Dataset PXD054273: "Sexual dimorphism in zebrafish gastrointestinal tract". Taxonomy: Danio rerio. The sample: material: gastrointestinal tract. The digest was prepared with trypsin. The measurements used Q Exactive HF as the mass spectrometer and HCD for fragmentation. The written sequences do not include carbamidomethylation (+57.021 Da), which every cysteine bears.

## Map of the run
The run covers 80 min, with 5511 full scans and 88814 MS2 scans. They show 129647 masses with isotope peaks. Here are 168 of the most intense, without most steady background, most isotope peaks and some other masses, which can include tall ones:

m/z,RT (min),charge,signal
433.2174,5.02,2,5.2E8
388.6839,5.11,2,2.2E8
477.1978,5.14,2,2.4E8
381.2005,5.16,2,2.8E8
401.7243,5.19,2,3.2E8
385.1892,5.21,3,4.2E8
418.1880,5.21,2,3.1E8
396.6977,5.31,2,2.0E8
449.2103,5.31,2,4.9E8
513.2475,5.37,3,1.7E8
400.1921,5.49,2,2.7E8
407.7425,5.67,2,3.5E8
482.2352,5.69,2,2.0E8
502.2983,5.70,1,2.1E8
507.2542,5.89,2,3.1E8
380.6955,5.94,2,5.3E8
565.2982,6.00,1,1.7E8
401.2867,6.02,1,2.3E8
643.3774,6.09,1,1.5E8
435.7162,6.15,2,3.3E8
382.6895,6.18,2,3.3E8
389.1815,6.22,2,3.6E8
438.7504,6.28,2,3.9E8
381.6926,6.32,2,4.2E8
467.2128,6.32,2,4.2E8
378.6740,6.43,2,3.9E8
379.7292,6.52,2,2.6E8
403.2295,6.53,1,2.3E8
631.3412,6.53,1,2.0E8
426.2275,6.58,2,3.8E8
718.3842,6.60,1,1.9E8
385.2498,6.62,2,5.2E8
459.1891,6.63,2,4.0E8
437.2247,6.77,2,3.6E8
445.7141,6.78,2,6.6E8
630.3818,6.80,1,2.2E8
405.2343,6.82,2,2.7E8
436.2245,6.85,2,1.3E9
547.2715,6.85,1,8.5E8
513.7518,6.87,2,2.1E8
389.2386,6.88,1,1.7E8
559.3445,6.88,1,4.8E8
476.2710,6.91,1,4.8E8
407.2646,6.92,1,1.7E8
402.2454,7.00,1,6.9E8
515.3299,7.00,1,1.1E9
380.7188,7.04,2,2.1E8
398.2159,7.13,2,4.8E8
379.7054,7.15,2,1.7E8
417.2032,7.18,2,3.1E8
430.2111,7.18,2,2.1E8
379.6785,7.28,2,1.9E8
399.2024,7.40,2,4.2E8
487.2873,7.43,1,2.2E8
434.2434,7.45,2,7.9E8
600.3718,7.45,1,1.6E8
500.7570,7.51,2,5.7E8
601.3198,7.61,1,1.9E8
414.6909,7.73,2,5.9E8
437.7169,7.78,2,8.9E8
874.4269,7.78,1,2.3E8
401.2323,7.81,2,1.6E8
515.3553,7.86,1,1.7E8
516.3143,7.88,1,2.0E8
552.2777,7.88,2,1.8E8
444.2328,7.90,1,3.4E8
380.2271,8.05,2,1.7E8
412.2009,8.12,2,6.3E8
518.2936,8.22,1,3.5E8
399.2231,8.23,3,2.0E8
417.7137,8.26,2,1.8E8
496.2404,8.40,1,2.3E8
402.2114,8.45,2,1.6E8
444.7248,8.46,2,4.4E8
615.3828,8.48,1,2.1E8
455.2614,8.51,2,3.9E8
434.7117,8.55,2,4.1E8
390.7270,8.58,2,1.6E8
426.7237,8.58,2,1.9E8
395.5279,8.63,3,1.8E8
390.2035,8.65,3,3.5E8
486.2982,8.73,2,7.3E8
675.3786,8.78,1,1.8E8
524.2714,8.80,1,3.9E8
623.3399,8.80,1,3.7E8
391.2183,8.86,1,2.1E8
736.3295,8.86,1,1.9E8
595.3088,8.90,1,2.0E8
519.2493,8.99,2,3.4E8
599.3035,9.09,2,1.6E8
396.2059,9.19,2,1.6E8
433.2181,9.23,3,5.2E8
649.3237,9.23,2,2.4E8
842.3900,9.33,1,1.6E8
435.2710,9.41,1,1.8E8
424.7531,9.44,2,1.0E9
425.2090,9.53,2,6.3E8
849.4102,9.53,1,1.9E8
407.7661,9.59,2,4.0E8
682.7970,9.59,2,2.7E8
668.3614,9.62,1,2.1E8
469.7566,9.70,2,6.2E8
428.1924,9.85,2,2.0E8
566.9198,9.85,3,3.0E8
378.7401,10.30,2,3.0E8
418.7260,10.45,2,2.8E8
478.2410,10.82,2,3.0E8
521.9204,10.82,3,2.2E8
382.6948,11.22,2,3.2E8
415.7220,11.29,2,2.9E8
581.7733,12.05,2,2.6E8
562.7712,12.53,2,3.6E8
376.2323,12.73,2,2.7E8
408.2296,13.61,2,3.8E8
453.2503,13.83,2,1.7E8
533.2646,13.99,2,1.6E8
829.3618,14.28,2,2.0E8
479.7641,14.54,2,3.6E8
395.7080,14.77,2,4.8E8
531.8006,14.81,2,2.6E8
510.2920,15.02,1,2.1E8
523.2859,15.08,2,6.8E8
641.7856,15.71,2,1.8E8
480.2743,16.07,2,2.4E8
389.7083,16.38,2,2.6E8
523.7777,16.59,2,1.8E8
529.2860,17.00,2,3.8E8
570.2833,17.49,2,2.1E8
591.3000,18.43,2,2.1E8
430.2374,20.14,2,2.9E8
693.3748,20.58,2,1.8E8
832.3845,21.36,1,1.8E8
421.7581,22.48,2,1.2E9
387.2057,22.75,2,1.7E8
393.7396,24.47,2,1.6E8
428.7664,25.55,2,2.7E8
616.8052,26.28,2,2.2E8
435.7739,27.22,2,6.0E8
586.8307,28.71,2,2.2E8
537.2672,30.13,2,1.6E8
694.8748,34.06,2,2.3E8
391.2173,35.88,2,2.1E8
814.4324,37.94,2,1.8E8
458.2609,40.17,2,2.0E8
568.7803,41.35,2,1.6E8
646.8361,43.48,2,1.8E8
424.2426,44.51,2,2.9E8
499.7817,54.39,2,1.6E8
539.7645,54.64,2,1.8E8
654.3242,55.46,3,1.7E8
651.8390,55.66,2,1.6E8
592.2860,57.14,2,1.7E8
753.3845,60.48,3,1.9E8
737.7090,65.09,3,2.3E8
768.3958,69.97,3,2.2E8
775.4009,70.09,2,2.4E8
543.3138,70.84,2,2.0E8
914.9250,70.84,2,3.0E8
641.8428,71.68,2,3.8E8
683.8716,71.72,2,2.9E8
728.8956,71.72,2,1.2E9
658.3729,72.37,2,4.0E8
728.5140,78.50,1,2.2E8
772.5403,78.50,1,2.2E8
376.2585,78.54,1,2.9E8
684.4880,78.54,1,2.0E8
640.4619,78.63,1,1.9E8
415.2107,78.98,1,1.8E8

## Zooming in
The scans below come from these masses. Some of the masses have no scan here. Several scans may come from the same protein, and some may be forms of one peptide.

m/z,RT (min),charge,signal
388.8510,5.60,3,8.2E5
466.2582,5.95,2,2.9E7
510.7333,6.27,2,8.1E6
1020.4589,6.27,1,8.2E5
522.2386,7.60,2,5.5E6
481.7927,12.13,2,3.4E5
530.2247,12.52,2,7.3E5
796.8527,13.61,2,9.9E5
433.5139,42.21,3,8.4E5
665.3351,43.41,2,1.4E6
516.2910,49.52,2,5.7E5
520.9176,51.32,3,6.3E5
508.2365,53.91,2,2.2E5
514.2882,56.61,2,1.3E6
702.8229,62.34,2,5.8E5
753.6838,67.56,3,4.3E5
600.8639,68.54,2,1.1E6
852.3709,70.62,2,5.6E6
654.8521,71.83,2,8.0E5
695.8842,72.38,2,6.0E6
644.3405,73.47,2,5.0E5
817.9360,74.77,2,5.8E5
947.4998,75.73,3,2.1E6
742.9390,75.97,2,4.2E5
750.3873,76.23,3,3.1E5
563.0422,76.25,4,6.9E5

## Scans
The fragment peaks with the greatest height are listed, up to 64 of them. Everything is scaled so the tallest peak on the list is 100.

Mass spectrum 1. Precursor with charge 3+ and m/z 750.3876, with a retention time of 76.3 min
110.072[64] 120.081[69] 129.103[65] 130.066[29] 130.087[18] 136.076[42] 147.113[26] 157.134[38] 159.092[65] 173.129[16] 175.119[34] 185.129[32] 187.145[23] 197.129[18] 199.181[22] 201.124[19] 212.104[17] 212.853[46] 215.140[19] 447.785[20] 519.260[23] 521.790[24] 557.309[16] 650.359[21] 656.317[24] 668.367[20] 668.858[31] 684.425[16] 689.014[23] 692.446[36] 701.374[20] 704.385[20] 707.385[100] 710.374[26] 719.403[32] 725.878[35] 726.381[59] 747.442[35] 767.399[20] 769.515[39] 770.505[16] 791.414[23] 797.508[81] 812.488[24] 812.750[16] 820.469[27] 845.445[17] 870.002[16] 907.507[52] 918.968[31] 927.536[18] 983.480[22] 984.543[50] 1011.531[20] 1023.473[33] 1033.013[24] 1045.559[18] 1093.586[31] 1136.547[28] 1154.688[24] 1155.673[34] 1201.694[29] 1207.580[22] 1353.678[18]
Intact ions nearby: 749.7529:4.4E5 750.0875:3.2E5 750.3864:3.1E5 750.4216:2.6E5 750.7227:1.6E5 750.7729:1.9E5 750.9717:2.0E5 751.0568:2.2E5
Ion assignments: y1 +R = 175.119, y4 +EQS = 519.260, y5 +H = 656.317, y8 +GFY = 1023.473, y9 +L = 1136.547, y10 +A = 1207.580, y15^2 = 918.968, y16^2 +E = 983.480, y17^2 +V = 1033.013, y17^3 = 689.014, b2 +AI = 185.129, b9^2 = 521.790, b10^2 +A = 557.309, a2 = 157.134, imm H = 110.072, imm F = 120.081, imm Y = 136.076
Matches:
- AIVEHELLHALGFYHEQSR - 0.99
Source protein: Meprin A subunit (mep1a.2, B3DKP9)
Another precursor seems to contribute: LIGRPFIPPYWSLGFQISR, charge 3, m/z 749.75; its peaks: b6 = 684.425, y6 = 707.385, b7 = 797.508, y7 = 820.469, y8 = 907.507, y9 = 1093.586

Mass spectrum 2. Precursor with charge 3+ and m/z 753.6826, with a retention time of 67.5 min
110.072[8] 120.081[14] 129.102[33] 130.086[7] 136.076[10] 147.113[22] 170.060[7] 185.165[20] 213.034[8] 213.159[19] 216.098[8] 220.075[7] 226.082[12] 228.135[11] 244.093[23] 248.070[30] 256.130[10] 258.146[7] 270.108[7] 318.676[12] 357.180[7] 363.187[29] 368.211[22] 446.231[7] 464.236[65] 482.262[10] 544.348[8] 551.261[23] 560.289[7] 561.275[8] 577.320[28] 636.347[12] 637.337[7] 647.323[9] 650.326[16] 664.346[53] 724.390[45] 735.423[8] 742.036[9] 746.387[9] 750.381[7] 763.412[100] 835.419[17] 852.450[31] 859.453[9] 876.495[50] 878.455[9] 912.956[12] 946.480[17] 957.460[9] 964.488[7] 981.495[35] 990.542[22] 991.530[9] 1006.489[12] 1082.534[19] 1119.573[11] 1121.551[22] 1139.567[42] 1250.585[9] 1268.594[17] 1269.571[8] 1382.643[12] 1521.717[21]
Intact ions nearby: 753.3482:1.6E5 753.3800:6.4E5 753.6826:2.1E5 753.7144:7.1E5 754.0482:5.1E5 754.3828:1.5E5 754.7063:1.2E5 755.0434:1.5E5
Ion assignments: y1 +K = 147.113, y4 +SFT = 482.262, y7 +TYI = 859.453, y8 +S = 946.480, y13 = 1521.717, b2 +SC = 248.070, y1-H2O = 129.102, y1-NH3 = 130.086, a2 = 220.075, imm F = 120.081, imm Y = 136.076
Matches:
- SCVDFKPYEGESTYISFTK at M+1 - 0.90
Source protein: Meprin A subunit (mep1a.2, B3DKP9)

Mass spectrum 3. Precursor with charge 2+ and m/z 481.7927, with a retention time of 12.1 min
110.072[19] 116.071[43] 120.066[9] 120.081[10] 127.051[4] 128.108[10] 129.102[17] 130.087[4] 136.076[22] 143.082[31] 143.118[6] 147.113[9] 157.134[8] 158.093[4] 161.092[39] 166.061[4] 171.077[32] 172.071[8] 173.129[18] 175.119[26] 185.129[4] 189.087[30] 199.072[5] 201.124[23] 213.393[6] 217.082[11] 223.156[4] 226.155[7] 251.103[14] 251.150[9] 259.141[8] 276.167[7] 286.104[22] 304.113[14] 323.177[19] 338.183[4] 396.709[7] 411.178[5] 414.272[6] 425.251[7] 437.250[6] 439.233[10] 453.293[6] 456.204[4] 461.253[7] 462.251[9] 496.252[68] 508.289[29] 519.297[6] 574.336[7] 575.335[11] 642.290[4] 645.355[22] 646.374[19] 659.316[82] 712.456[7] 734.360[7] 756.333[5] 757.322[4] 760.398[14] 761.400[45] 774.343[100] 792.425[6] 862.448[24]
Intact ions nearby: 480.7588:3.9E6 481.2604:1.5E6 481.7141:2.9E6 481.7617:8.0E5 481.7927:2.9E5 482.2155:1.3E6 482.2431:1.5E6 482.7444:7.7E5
Ion assignments: y1 +K = 147.113, y4 +PLG = 414.272, y8^2 = 425.251, b2 +LH = 251.150, b6 = 646.374, y1-H2O = 129.102, y1-NH3 = 130.087, a2 = 223.156, imm H = 110.072
Matches:
- LHAVQPLGK - 0.70
- KLFLTANR - 0.10
The evidence is split between these peptides.
Source protein: 26S proteasome non-ATPase regulatory subunit 4 (psmd4a, Q6IQC6), if the peptide is right
Another precursor seems to contribute: STDYGYTR, charge 2, m/z 481.71; its peaks: y1 = 175.119, b2 = 189.087, y2 = 276.167, b3 = 304.113, y3 = 439.233, y4 = 496.252, y5 = 659.316, y6 = 774.343

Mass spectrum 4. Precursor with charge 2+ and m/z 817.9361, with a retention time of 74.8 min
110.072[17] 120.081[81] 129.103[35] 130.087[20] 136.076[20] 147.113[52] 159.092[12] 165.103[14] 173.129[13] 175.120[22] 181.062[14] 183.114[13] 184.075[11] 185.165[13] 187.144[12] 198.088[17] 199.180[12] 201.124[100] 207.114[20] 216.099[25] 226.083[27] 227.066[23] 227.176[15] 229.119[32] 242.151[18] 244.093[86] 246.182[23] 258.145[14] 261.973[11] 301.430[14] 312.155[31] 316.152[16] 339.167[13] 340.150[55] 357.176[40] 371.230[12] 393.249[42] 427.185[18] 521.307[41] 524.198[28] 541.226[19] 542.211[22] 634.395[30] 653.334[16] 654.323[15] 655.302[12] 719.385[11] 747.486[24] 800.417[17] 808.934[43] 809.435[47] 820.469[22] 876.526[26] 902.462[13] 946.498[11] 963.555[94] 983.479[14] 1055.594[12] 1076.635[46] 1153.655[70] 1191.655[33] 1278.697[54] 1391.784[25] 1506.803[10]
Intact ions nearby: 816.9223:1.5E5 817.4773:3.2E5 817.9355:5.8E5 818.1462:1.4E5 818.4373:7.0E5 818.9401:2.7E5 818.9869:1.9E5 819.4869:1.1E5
Ion assignments: y1 +K = 147.113, y2 +V = 246.182, y3 +F = 393.249, y4 +Q = 521.307, y5 +L = 634.395, y6 +L = 747.486, y7 +E = 876.526, y8 +S = 963.555, y9 +L = 1076.635, y10 +D = 1191.655, y11 +S = 1278.697, y12 +L = 1391.784, y13 +D = 1506.803, b2 +QD = 244.093, b3 +L = 357.176, y1-H2O = 129.103, y1-NH3 = 130.087, b2-H2O = 226.083, b2-NH3 = 227.066, b3-H2O = 339.167, b3-NH3 = 340.150, b4-NH3 = 427.185, b5-H2O = 541.226, b5-NH3 = 542.211, b6-NH3 = 655.302, b9-H2O = 983.479, a2 = 216.099, precursor-H2O^2 = 808.934, precursor-NH3^2 = 809.435, internal-LS-CO = 173.129, internal-LS-H2O = 183.114, internal-LL-CO = 199.180, internal-LS = 201.124, internal-LL = 227.176, internal-DL = 229.119, internal-LQ = 242.151, internal-DLS = 316.152, imm F = 120.081
Matches:
- QDLSDLSELLQFVK - 0.99
Source protein: Protein O-glucosyltransferase 1 (poglut1, Q32LR4)

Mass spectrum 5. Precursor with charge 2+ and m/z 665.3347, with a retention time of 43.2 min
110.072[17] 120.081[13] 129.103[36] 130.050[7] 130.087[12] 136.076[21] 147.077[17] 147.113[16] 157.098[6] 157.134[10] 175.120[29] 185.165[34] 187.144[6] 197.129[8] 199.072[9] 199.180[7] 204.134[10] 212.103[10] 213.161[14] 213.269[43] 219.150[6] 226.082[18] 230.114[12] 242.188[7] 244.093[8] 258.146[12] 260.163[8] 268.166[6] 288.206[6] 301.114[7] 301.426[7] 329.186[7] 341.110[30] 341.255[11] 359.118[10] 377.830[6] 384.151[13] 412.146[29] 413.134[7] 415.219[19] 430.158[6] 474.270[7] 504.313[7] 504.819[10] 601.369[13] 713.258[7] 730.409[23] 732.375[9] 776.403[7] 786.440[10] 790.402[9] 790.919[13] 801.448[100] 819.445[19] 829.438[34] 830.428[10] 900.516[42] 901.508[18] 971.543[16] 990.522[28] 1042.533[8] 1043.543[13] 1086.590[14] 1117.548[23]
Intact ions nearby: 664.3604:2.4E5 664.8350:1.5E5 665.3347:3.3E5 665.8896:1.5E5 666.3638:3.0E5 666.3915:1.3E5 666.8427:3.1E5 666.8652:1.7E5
Ion assignments: y1 +R = 175.120, y2 +I = 288.206, y5 +EIA = 601.369, y6 +E = 730.409, y7 +A = 801.448, y8 +V = 900.516, y10 +DA = 1086.590, b2 +EN = 244.093, b3 +D = 359.118, b4 +A = 430.158, b2-H2O = 226.082, b3-H2O = 341.110, b4-H2O = 412.146, b4-NH3 = 413.134, internal-NDA = 301.114
Matches:
- ENDAVAEEIAIR - 0.99
Source protein: Protein O-glucosyltransferase 1 (poglut1, Q32LR4)

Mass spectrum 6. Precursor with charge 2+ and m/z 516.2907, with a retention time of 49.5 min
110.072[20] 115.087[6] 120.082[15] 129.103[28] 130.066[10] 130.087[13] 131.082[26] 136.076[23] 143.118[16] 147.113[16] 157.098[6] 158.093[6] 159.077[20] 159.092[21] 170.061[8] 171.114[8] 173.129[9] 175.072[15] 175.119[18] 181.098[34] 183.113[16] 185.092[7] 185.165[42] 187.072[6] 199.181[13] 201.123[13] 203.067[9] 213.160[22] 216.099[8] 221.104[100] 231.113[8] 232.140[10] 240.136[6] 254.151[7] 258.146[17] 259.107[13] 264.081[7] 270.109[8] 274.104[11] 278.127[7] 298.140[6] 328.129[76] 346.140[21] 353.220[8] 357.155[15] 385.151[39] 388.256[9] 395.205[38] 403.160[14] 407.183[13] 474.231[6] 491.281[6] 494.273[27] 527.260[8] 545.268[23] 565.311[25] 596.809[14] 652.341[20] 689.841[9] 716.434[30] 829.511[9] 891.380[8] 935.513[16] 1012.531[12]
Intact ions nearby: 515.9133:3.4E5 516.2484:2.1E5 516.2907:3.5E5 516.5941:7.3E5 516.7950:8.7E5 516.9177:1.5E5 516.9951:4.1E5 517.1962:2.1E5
Ion assignments: y1 +K = 147.113, y3 +LQ = 388.256, y6 +SQI = 716.434, y7 +L = 829.511, b2 +DS = 203.067, y1-H2O = 129.103, y1-NH3 = 130.087, y2-NH3 = 258.146, b3-H2O = 298.140, a2 = 175.072
Matches:
- DSLSQILQK - 0.90
Source protein: Vacuolar fusion protein MON1 homolog (mon1bb, E7EY38)

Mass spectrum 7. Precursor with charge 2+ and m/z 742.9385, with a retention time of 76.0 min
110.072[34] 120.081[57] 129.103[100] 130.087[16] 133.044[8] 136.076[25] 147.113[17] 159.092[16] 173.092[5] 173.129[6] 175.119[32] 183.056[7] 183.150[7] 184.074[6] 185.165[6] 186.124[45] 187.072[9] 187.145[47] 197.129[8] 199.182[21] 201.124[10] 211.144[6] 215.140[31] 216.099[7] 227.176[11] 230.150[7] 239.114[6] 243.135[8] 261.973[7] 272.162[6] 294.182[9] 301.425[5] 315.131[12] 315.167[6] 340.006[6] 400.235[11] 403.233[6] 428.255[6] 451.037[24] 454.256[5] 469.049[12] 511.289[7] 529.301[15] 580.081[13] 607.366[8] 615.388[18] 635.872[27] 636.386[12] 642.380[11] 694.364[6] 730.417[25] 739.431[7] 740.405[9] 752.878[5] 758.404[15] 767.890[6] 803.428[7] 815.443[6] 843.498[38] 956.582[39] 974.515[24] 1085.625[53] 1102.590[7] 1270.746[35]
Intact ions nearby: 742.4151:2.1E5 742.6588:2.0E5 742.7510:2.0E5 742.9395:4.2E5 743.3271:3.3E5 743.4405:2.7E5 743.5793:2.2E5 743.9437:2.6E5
Ion assignments: y2 +PV = 215.140, y5 +EGK = 529.301, y6 +L = 642.380, b4 = 315.167, b9 = 843.498, b10 +L = 956.582, b11 +E = 1085.625, b13 +GK = 1270.746, b13^2 = 635.872, y2-H2O = 197.129, y5-H2O = 511.289, b8-NH3 = 739.431, internal-LEGK = 428.255
Matches:
- LGGSKIVTSLEGKPV - 0.85
Source protein: Cfl1 protein (cfl1l, Q7ZWD8)

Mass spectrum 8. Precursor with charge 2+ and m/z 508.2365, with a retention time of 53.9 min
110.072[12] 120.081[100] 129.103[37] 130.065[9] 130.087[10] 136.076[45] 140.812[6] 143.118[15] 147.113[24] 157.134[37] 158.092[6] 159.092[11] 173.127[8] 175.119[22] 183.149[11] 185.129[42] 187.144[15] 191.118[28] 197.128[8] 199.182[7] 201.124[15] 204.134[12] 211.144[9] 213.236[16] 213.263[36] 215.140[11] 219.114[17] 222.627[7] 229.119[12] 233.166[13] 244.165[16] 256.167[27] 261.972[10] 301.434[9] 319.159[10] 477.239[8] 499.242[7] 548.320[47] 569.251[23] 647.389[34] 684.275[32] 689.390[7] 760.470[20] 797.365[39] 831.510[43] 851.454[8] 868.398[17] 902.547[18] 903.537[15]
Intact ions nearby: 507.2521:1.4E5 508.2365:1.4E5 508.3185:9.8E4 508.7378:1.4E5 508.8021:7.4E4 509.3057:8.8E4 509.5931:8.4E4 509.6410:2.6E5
Ion assignments: y1 +R = 175.119, y4 +SFC = 569.251, y5 +D = 684.275, y6 +L = 797.365, y7 +A = 868.398, b2 +FA = 219.114, y1-NH3 = 158.092, a2 = 191.118, imm F = 120.081
Matches:
- FALDSFCR - 0.99
Source protein: Unhealthy ribosome biogenesis protein 2 homolog (urb2, B0V0U5)

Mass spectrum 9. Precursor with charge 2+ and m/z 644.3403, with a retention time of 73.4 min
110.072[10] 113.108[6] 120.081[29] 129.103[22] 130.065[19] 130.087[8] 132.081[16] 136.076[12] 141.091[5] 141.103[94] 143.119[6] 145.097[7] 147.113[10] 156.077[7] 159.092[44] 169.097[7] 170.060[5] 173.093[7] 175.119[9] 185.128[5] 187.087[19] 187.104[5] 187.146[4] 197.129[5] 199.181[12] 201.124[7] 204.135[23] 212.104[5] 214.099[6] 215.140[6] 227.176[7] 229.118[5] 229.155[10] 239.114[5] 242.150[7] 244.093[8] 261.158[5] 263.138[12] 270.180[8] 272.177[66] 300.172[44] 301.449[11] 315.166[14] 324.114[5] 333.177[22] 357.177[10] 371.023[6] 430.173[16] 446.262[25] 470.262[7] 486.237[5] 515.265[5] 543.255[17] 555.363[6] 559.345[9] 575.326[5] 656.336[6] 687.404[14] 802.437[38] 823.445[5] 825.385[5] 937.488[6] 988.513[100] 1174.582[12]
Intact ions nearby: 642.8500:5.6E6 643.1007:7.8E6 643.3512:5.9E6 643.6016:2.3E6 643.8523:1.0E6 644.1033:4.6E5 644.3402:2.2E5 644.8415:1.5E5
Ion assignments: y1 +K = 147.113, y2 +G = 204.135, y3 +E = 333.177, y4 +I = 446.262, y5 +I = 559.345, y6 +Q = 687.404, y7 +D = 802.437, y8 +W = 988.513, y9 +W = 1174.582, b2 +IW = 300.172, y1-H2O = 129.103, y1-NH3 = 130.087, y3-H2O = 315.166, b6-NH3 = 825.385, b7-H2O = 937.488, a2 = 272.177, internal-II-CO = 199.181, internal-II = 227.176, internal-QI = 242.150, internal-DQ = 244.093, internal-DQI = 357.177, internal-WDQ = 430.173, internal-DQII = 470.262, internal-WDQI = 543.255, imm W = 159.092
Matches:
- IWWDQIIEGK - 0.99
Source protein: Meprin A subunit (mep1a.2, B3DKP9)

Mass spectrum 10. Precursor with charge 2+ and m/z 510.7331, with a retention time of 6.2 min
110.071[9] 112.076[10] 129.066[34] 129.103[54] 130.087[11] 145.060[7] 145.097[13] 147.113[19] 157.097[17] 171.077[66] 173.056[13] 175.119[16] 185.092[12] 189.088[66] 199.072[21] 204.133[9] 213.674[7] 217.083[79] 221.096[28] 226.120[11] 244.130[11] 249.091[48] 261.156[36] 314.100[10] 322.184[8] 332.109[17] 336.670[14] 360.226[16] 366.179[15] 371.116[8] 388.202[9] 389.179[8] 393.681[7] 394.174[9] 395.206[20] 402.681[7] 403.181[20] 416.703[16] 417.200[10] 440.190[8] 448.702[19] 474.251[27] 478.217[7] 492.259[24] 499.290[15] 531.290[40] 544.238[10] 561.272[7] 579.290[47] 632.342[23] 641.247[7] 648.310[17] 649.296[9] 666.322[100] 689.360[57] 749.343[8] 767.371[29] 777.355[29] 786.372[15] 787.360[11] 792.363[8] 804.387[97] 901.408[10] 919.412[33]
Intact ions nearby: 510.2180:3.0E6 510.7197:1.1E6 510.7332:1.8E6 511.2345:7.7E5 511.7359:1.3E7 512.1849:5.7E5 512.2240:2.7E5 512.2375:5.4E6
Ion assignments: y1 +K = 147.113, y2 +N = 261.156, y3 +V = 360.226, y5 +GN = 531.290, y6 +T = 632.342, y7 +G = 689.360, y8 +D = 804.387, y9 +D = 919.412, b2 +TD = 217.083, b3 +D = 332.109, y1-H2O = 129.103, y1-NH3 = 130.087, y2-NH3 = 244.130, y7-NH3^2 = 336.670, y8-H2O = 786.372, y8-NH3 = 787.360, y9-H2O = 901.408, b2-H2O = 199.072, b3-H2O = 314.100, a2 = 189.088, internal-DG-CO = 145.060, internal-DG = 173.056
Matches:
- TDDGTGNVNK - 0.99
Source protein: Meprin A subunit (mep1a.2, B3DKP9)

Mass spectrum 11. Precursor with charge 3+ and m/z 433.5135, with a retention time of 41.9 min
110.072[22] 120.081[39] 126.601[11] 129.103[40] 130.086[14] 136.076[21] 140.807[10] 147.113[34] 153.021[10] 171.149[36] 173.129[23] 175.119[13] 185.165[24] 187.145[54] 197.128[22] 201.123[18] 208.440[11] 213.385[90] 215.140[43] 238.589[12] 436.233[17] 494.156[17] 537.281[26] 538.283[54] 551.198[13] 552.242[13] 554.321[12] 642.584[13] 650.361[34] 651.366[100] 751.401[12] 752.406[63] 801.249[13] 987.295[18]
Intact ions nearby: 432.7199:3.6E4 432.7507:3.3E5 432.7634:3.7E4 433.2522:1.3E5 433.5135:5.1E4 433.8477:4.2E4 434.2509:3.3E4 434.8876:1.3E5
Ion assignments: none
Matches: not identified

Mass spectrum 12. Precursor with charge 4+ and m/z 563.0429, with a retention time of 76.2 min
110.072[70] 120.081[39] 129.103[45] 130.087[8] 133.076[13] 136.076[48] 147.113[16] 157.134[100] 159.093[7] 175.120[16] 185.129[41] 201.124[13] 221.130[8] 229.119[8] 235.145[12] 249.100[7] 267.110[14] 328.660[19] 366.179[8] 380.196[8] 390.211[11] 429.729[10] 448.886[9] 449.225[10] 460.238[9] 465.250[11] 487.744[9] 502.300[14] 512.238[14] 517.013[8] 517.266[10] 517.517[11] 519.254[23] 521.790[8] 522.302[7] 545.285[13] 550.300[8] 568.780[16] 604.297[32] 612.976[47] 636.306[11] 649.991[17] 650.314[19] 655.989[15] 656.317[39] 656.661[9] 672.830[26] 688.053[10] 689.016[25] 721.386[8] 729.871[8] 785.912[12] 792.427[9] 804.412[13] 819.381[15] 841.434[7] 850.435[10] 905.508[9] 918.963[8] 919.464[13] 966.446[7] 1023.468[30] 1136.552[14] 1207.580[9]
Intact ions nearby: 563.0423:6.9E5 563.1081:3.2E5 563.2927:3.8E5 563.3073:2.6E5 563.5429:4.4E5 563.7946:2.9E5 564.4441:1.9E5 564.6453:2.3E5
The same neutral mass as scan 1, at another charge and at about the same time. Recurring here: that scan's y1, y4, y5, y8, y9, y10, y15^2 and y17^3.
Ion assignments: y1 +R = 175.120, y3 +QS = 390.211, y4 +E = 519.254, y5 +H = 656.317, y5^2 = 328.660, y6 +Y = 819.381, y7 +F = 966.446, y8 +G = 1023.468, y8^2 = 512.238, y9 +L = 1136.552, y9^2 = 568.780, y10 +A = 1207.580, y10^2 = 604.297, y11^2 +H = 672.830, y11^3 = 448.886, y13^2 +LL = 785.912, y14^2 +E = 850.435, y15^2 +H = 918.963, y15^3 = 612.976, y16^3 +E = 655.989, y17^3 +V = 689.016, y17^4 = 517.013, y18^4 +I = 545.285, b2 +AI = 185.129, b5 +VEH = 550.300, b7 +EL = 792.427, b8 +L = 905.508, b9^2 +H = 521.790, y14-H2O^2 = 841.434, a2 = 157.134, a5 = 522.302, internal-VE-CO = 201.124, internal-VE = 229.119, internal-EH-H2O = 249.100, internal-EH = 267.110, internal-VEH = 366.179, internal-HEL = 380.196, imm H = 110.072, imm F = 120.081, imm Y = 136.076, y11^3 isotope = 449.225, y17^4 isotope = 517.266, y17^4 2nd isotope = 517.517, y15^2 isotope = 919.464
Matches:
- AIVEHELLHALGFYHEQSR - 0.99
Source protein: Meprin A subunit (mep1a.2, B3DKP9)

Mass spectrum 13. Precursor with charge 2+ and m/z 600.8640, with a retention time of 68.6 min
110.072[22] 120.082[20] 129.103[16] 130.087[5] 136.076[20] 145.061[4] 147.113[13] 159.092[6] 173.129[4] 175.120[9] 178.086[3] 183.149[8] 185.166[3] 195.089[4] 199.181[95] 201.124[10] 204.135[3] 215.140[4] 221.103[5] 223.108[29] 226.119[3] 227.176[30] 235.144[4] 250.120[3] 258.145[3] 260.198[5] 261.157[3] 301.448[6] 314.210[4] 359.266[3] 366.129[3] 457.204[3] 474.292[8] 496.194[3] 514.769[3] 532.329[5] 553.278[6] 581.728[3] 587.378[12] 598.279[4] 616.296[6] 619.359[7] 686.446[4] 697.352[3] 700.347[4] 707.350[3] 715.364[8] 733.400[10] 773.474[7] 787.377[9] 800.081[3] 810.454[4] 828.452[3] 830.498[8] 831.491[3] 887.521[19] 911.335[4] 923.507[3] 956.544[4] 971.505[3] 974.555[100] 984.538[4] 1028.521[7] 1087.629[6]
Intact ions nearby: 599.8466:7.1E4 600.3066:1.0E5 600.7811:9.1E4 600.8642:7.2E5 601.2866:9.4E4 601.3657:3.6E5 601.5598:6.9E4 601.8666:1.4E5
Ion assignments: y1 +K = 147.113, y2 +I = 260.198, y3 +V = 359.266, y4 +D = 474.292, y5 +L = 587.378, y6 +V = 686.446, y7 +S = 773.474, y8 +G = 830.498, y9 +G = 887.521, y10 +S = 974.555, y11 +L = 1087.629, b2 +LL = 227.176, b3 +S = 314.210, y1-H2O = 129.103, y1-NH3 = 130.087, y10-H2O = 956.544, a2 = 199.181, internal-SG = 145.061, internal-LS-CO = 173.129, internal-LS = 201.124, internal-LSG = 258.145
Matches:
- LLSGGSVLDVIK - 0.99
Source protein: Serine/threonine-protein kinase OSR1 (oxsr1b, Q6NWY2)

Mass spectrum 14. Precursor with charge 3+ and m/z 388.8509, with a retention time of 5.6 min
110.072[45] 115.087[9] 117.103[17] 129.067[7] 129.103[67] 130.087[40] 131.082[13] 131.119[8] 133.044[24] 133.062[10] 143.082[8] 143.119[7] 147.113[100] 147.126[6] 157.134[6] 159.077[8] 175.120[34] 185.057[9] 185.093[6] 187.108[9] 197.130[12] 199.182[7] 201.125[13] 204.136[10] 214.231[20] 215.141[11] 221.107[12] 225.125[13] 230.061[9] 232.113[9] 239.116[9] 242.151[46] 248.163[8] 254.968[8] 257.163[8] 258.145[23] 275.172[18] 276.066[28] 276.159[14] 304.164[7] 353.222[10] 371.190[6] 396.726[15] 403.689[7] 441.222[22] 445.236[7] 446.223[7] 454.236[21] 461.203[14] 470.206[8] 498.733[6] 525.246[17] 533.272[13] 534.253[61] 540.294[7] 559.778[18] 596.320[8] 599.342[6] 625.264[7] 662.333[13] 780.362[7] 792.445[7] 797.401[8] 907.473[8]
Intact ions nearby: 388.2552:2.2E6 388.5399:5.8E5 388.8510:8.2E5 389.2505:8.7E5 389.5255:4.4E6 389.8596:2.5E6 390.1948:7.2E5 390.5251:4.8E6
Ion assignments: y1 +R = 175.120, y2 +E = 304.164, y3 +H = 441.222, y4 +V = 540.294, y6 +QE = 797.401, b2 +HT = 239.116, b5 +EQE = 625.264, y6-NH3 = 780.362, b2-H2O = 221.107, imm H = 110.072
Matches:
- HTEQEVHER - 0.85
Source protein: Thrombospondin type-1 domain-containing protein 4 (adamtsl4, A0A8M9NZG4)

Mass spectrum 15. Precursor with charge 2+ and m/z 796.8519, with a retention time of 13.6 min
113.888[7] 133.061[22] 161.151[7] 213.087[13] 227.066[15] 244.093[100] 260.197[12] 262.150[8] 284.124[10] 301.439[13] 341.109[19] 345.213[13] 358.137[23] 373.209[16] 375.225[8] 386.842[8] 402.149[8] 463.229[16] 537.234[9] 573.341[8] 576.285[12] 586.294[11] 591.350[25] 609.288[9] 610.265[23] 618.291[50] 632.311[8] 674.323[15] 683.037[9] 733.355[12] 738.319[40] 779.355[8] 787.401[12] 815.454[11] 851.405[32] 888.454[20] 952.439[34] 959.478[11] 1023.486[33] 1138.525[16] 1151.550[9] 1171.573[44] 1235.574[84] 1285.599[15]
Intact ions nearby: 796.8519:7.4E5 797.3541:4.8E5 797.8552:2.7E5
Ion assignments: y2 +SR = 262.150, y4 +SN = 463.229, y5 +M[Oxidation] = 610.265, y6 +Q = 738.319, y7 +L = 851.405, y8 +T = 952.439, y9 +A = 1023.486, y10 +D = 1138.525, y11 +P = 1235.574, y11^2 = 618.291, b2 +DQ = 244.093, b3 +N = 358.137, y6-CH4SO = 674.323, y8-CH4SO = 888.454, y11-CH4SO = 1171.573, y11-CH4SO^2 = 586.294, y11-H2O^2 = 609.288, b2-NH3 = 227.066, b3-NH3 = 341.109, internal-PD = 213.087, internal-PDA = 284.124
Matches:
- DQNPDATLQM[Oxidation]SNSR - 0.99
Source protein: Meprin A subunit (mep1a.2, B3DKP9)

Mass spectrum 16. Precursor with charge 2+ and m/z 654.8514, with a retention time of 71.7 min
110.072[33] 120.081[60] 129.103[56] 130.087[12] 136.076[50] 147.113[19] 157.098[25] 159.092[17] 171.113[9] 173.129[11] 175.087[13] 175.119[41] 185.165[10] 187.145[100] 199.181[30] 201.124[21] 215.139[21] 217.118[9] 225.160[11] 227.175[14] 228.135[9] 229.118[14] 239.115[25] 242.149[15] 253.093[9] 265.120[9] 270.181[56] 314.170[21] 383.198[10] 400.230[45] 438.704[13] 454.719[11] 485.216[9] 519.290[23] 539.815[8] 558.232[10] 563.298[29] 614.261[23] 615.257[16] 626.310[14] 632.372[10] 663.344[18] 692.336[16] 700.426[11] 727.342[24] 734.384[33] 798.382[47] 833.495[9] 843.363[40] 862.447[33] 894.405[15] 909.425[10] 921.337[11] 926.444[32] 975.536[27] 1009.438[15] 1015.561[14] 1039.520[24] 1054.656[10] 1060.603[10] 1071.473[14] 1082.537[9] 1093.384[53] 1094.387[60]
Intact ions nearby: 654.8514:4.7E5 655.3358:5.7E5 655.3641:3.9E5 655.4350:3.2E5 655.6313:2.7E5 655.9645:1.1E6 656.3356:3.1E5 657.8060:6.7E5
Ion assignments: y1 +R = 175.119, y3 +M[Oxidation]Y = 485.216, y4 +E = 614.261, y5 +L = 727.342, y6 +A = 798.382, y7 +Q = 926.444, y8 +L = 1039.520, b2 +GV = 157.098, b3 +I = 270.181, y5-CH4SO = 663.344, y6-CH4SO = 734.384, y7-CH4SO = 862.447, y7-NH3 = 909.425, y7-H2O^2 = 454.719, a2 = 129.103, internal-ALE = 314.170, imm Y = 136.076
Matches:
- GVILQALEM[Oxidation]YR - 0.99
Source protein: Meprin A subunit (mep1a.2, B3DKP9)
Another precursor seems to contribute: THGFDGLDLDWEYPGSR, charge 3, m/z 655.63; its peaks: b2 = 239.115, b5 = 558.232, b6 = 615.257, b8 = 843.363, y7 = 894.405, y8 = 1009.438, b10 = 1071.473

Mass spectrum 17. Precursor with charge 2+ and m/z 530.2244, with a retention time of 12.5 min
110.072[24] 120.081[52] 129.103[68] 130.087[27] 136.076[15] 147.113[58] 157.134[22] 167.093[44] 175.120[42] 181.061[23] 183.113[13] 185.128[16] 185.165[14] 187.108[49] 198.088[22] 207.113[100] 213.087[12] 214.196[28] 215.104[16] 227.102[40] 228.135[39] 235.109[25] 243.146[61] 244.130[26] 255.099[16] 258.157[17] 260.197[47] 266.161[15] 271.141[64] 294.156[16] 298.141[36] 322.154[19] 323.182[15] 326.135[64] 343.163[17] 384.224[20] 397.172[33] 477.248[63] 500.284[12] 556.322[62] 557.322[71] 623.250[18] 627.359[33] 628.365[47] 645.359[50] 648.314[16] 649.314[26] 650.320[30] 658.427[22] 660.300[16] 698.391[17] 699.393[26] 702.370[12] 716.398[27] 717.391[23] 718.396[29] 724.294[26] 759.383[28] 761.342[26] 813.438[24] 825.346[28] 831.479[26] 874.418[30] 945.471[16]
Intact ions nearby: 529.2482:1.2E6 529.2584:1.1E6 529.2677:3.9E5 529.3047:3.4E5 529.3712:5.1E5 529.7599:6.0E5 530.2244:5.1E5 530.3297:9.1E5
Ion assignments: y1 +R = 175.120, y2 +M[Oxidation] = 322.154, y5 +DAD = 623.250, y6 +T = 724.294, y7 +T = 825.346, b2 +SF = 235.109, y2-CH4SO = 258.157, y6-CH4SO = 660.300, y7-CH4SO = 761.342, a2 = 207.113, imm F = 120.081
Matches:
- SFTTDADM[Oxidation]R - 0.99
Source protein: Meprin A subunit (mep1a.2, B3DKP9)

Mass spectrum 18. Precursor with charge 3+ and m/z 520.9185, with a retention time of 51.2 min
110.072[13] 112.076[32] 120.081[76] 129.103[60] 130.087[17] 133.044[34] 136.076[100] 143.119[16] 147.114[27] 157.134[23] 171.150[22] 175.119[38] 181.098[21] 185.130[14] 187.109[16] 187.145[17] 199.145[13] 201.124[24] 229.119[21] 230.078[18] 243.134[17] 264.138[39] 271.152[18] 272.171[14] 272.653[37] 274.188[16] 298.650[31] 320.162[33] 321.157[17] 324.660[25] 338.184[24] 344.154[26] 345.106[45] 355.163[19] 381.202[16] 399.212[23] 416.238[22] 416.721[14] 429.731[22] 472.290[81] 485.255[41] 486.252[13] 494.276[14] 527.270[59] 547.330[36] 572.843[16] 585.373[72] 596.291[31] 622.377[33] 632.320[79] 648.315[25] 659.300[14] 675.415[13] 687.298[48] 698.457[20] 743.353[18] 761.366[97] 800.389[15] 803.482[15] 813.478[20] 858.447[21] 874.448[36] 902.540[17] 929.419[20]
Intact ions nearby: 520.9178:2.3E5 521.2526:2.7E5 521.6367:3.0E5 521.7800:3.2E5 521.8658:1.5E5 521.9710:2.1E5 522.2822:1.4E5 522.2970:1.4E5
Ion assignments: y1 +R = 175.119, y2 +Y = 338.184, y3 +F = 485.255, y4 +F = 632.320, y5 +E = 761.366, y6 +L = 874.448, b2 +RN = 271.152, b3 +Q = 399.212, b4 +Q = 527.270, b4^2 = 264.138, b5 +C = 687.298, b5^2 = 344.154, b6 +L = 800.389, b7 +E = 929.419, y2-NH3 = 321.157, y5-H2O = 743.353, b3-H2O = 381.202, internal-LE = 243.134, imm F = 120.081, imm C(cam) = 133.044, imm Y = 136.076
Matches:
- RNQQCLEFFYR - 0.99
Source protein: Meprin A subunit (mep1a.2, B3DKP9)
Another precursor seems to contribute: DNDLISLPR, charge 2, m/z 521.78; its peaks: b2 = 230.078, y2 = 272.171, b3 = 345.106, y4 = 472.290, y5 = 585.373, y6 = 698.457

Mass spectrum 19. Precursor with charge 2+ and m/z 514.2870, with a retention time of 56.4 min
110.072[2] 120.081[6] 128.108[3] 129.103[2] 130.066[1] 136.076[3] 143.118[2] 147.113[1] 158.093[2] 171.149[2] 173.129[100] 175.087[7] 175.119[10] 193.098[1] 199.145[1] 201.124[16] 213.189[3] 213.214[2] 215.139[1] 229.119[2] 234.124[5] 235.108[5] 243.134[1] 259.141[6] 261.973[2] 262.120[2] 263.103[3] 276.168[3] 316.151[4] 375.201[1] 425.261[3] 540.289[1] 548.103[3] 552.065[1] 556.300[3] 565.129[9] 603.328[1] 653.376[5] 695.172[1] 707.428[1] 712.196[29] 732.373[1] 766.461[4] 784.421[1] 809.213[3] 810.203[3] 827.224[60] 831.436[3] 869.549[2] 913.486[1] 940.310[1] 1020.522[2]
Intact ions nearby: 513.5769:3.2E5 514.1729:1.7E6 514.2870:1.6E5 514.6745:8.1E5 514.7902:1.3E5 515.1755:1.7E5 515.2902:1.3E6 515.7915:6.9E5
Ion assignments: y1 +R = 175.119, y3 +HL = 425.261, y4 +D = 540.289, y5 +L = 653.376, y6 +I = 766.461, b2 +NF = 262.120, b3 +I = 375.201, y1-NH3 = 158.093, a2 = 234.124, imm H = 110.072, imm F = 120.081
Matches:
- NFILDHLR - 0.90
Source protein: Protein O-glucosyltransferase 1 (poglut1, Q32LR4)

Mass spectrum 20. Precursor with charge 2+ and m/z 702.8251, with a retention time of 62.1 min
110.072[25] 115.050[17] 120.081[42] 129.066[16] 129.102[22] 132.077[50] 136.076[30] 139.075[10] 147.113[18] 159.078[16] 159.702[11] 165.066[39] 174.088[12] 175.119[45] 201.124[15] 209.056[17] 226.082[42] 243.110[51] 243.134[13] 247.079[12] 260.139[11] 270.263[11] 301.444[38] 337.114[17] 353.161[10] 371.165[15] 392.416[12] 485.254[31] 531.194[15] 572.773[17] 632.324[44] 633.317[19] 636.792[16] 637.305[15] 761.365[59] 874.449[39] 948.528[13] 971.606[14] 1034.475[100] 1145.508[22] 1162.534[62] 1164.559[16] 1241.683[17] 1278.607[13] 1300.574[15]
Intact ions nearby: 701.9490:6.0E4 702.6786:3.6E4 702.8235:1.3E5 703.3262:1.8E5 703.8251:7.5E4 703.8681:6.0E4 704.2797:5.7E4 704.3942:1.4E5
Relative to scan 18, the neutral mass is about 156.10 Da lighter. The peaks in common include scan 18's y1, y3, y4, y5 and y6. Moved by the same mass: that scan's b3 to 243.110 (b2 here), b4 to 371.165 (b3 here), b5 to 531.194 (b4 here).
Ion assignments: y1 +R = 175.119, y3 +FY = 485.254, y4 +F = 632.324, y5 +E = 761.365, y6 +L = 874.449, y7 +C = 1034.475, y8 +Q = 1162.534, b2 +NQ = 243.110, b3 +Q = 371.165, b4 +C = 531.194, y8-NH3 = 1145.508, y8-H2O^2 = 572.773, y9-H2O^2 = 636.792, b2-NH3 = 226.082, b3-H2O = 353.161, internal-LE = 243.134, imm F = 120.081, imm Y = 136.076
Matches:
- NQQCLEFFYR - 0.99
Source protein: Meprin A subunit (mep1a.2, B3DKP9)

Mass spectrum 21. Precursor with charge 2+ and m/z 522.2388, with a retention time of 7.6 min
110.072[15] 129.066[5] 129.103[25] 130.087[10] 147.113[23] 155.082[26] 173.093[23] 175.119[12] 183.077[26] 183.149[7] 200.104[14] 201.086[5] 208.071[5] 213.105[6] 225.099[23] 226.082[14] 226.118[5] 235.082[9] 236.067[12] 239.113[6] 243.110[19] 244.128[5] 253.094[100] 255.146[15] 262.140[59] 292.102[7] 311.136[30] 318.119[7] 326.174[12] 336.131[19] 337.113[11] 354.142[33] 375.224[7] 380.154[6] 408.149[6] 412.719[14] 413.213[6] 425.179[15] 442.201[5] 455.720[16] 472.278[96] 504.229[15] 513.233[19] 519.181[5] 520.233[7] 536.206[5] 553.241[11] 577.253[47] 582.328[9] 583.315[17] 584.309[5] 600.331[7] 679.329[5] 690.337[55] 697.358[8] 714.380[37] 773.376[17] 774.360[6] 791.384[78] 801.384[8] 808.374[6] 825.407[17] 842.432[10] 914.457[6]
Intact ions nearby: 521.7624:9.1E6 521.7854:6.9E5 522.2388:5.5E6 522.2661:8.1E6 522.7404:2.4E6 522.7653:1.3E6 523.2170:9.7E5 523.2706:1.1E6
Ion assignments: y1 +R = 175.119, y4 +GQC = 520.233, y5 +G = 577.253, y6 +L = 690.337, y7 +T = 791.384, b2 +DH = 253.094, b3 +T = 354.142, y7-H2O = 773.376, y7-NH3 = 774.360, y8-H2O^2 = 455.720, b2-H2O = 235.082, b3-H2O = 336.131, a2 = 225.099, precursor-H2O^2 = 513.233, internal-GGQ = 243.110, imm H = 110.072
Matches:
- DHTLGGQCR - 0.99
Source protein: Meprin A subunit (mep1a.2, B3DKP9)

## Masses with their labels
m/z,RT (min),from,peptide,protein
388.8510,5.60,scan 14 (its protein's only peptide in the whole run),HTEQEVHER,adamtsl4 (rests on one peptide)
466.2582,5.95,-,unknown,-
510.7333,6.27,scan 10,TDDGTGNVNK,mep1a.2
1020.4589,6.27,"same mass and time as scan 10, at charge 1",TDDGTGNVNK,mep1a.2
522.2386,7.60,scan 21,DHTLGGQCR,mep1a.2
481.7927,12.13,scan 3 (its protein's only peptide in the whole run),LHAVQPLGK (uncertain),"psmd4a, if the peptide is right (rests on one peptide)"
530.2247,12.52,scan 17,SFTTDADM[Oxidation]R,mep1a.2
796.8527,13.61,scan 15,DQNPDATLQM[Oxidation]SNSR,mep1a.2
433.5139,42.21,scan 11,unknown,-
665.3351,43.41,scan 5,ENDAVAEEIAIR,poglut1
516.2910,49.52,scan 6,DSLSQILQK,mon1bb
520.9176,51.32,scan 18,RNQQCLEFFYR,mep1a.2
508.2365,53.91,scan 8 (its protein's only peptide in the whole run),FALDSFCR,urb2 (rests on one peptide)
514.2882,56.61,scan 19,NFILDHLR,poglut1
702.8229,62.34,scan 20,NQQCLEFFYR,mep1a.2
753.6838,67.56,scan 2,SCVDFKPYEGESTYISFTK at M+1,mep1a.2
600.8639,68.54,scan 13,LLSGGSVLDVIK,oxsr1b
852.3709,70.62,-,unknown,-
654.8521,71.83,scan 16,GVILQALEM[Oxidation]YR,mep1a.2
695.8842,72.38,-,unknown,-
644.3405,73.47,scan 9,IWWDQIIEGK,mep1a.2
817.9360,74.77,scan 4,QDLSDLSELLQFVK,poglut1
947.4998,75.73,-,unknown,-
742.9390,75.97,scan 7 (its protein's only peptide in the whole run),LGGSKIVTSLEGKPV,cfl1l (rests on one peptide)
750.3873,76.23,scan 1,AIVEHELLHALGFYHEQSR,mep1a.2
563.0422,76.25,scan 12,AIVEHELLHALGFYHEQSR,mep1a.2

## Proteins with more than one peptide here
- Scans 1, 2, 9, 10, 12, 15, 16, 17, 18, 20 and 21: 10 peptides of Meprin A subunit (mep1a.2, B3DKP9). These scans cover residues 88-98, 101-119, 146-164, 173-182, 295-303, 333-343, 358-367 and 506-528 of its 689 residues.
- Scans 4, 5 and 19: 3 peptides of Protein O-glucosyltransferase 1 (poglut1, Q32LR4). These scans cover residues 313-338 and 341-348 of its 389 residues.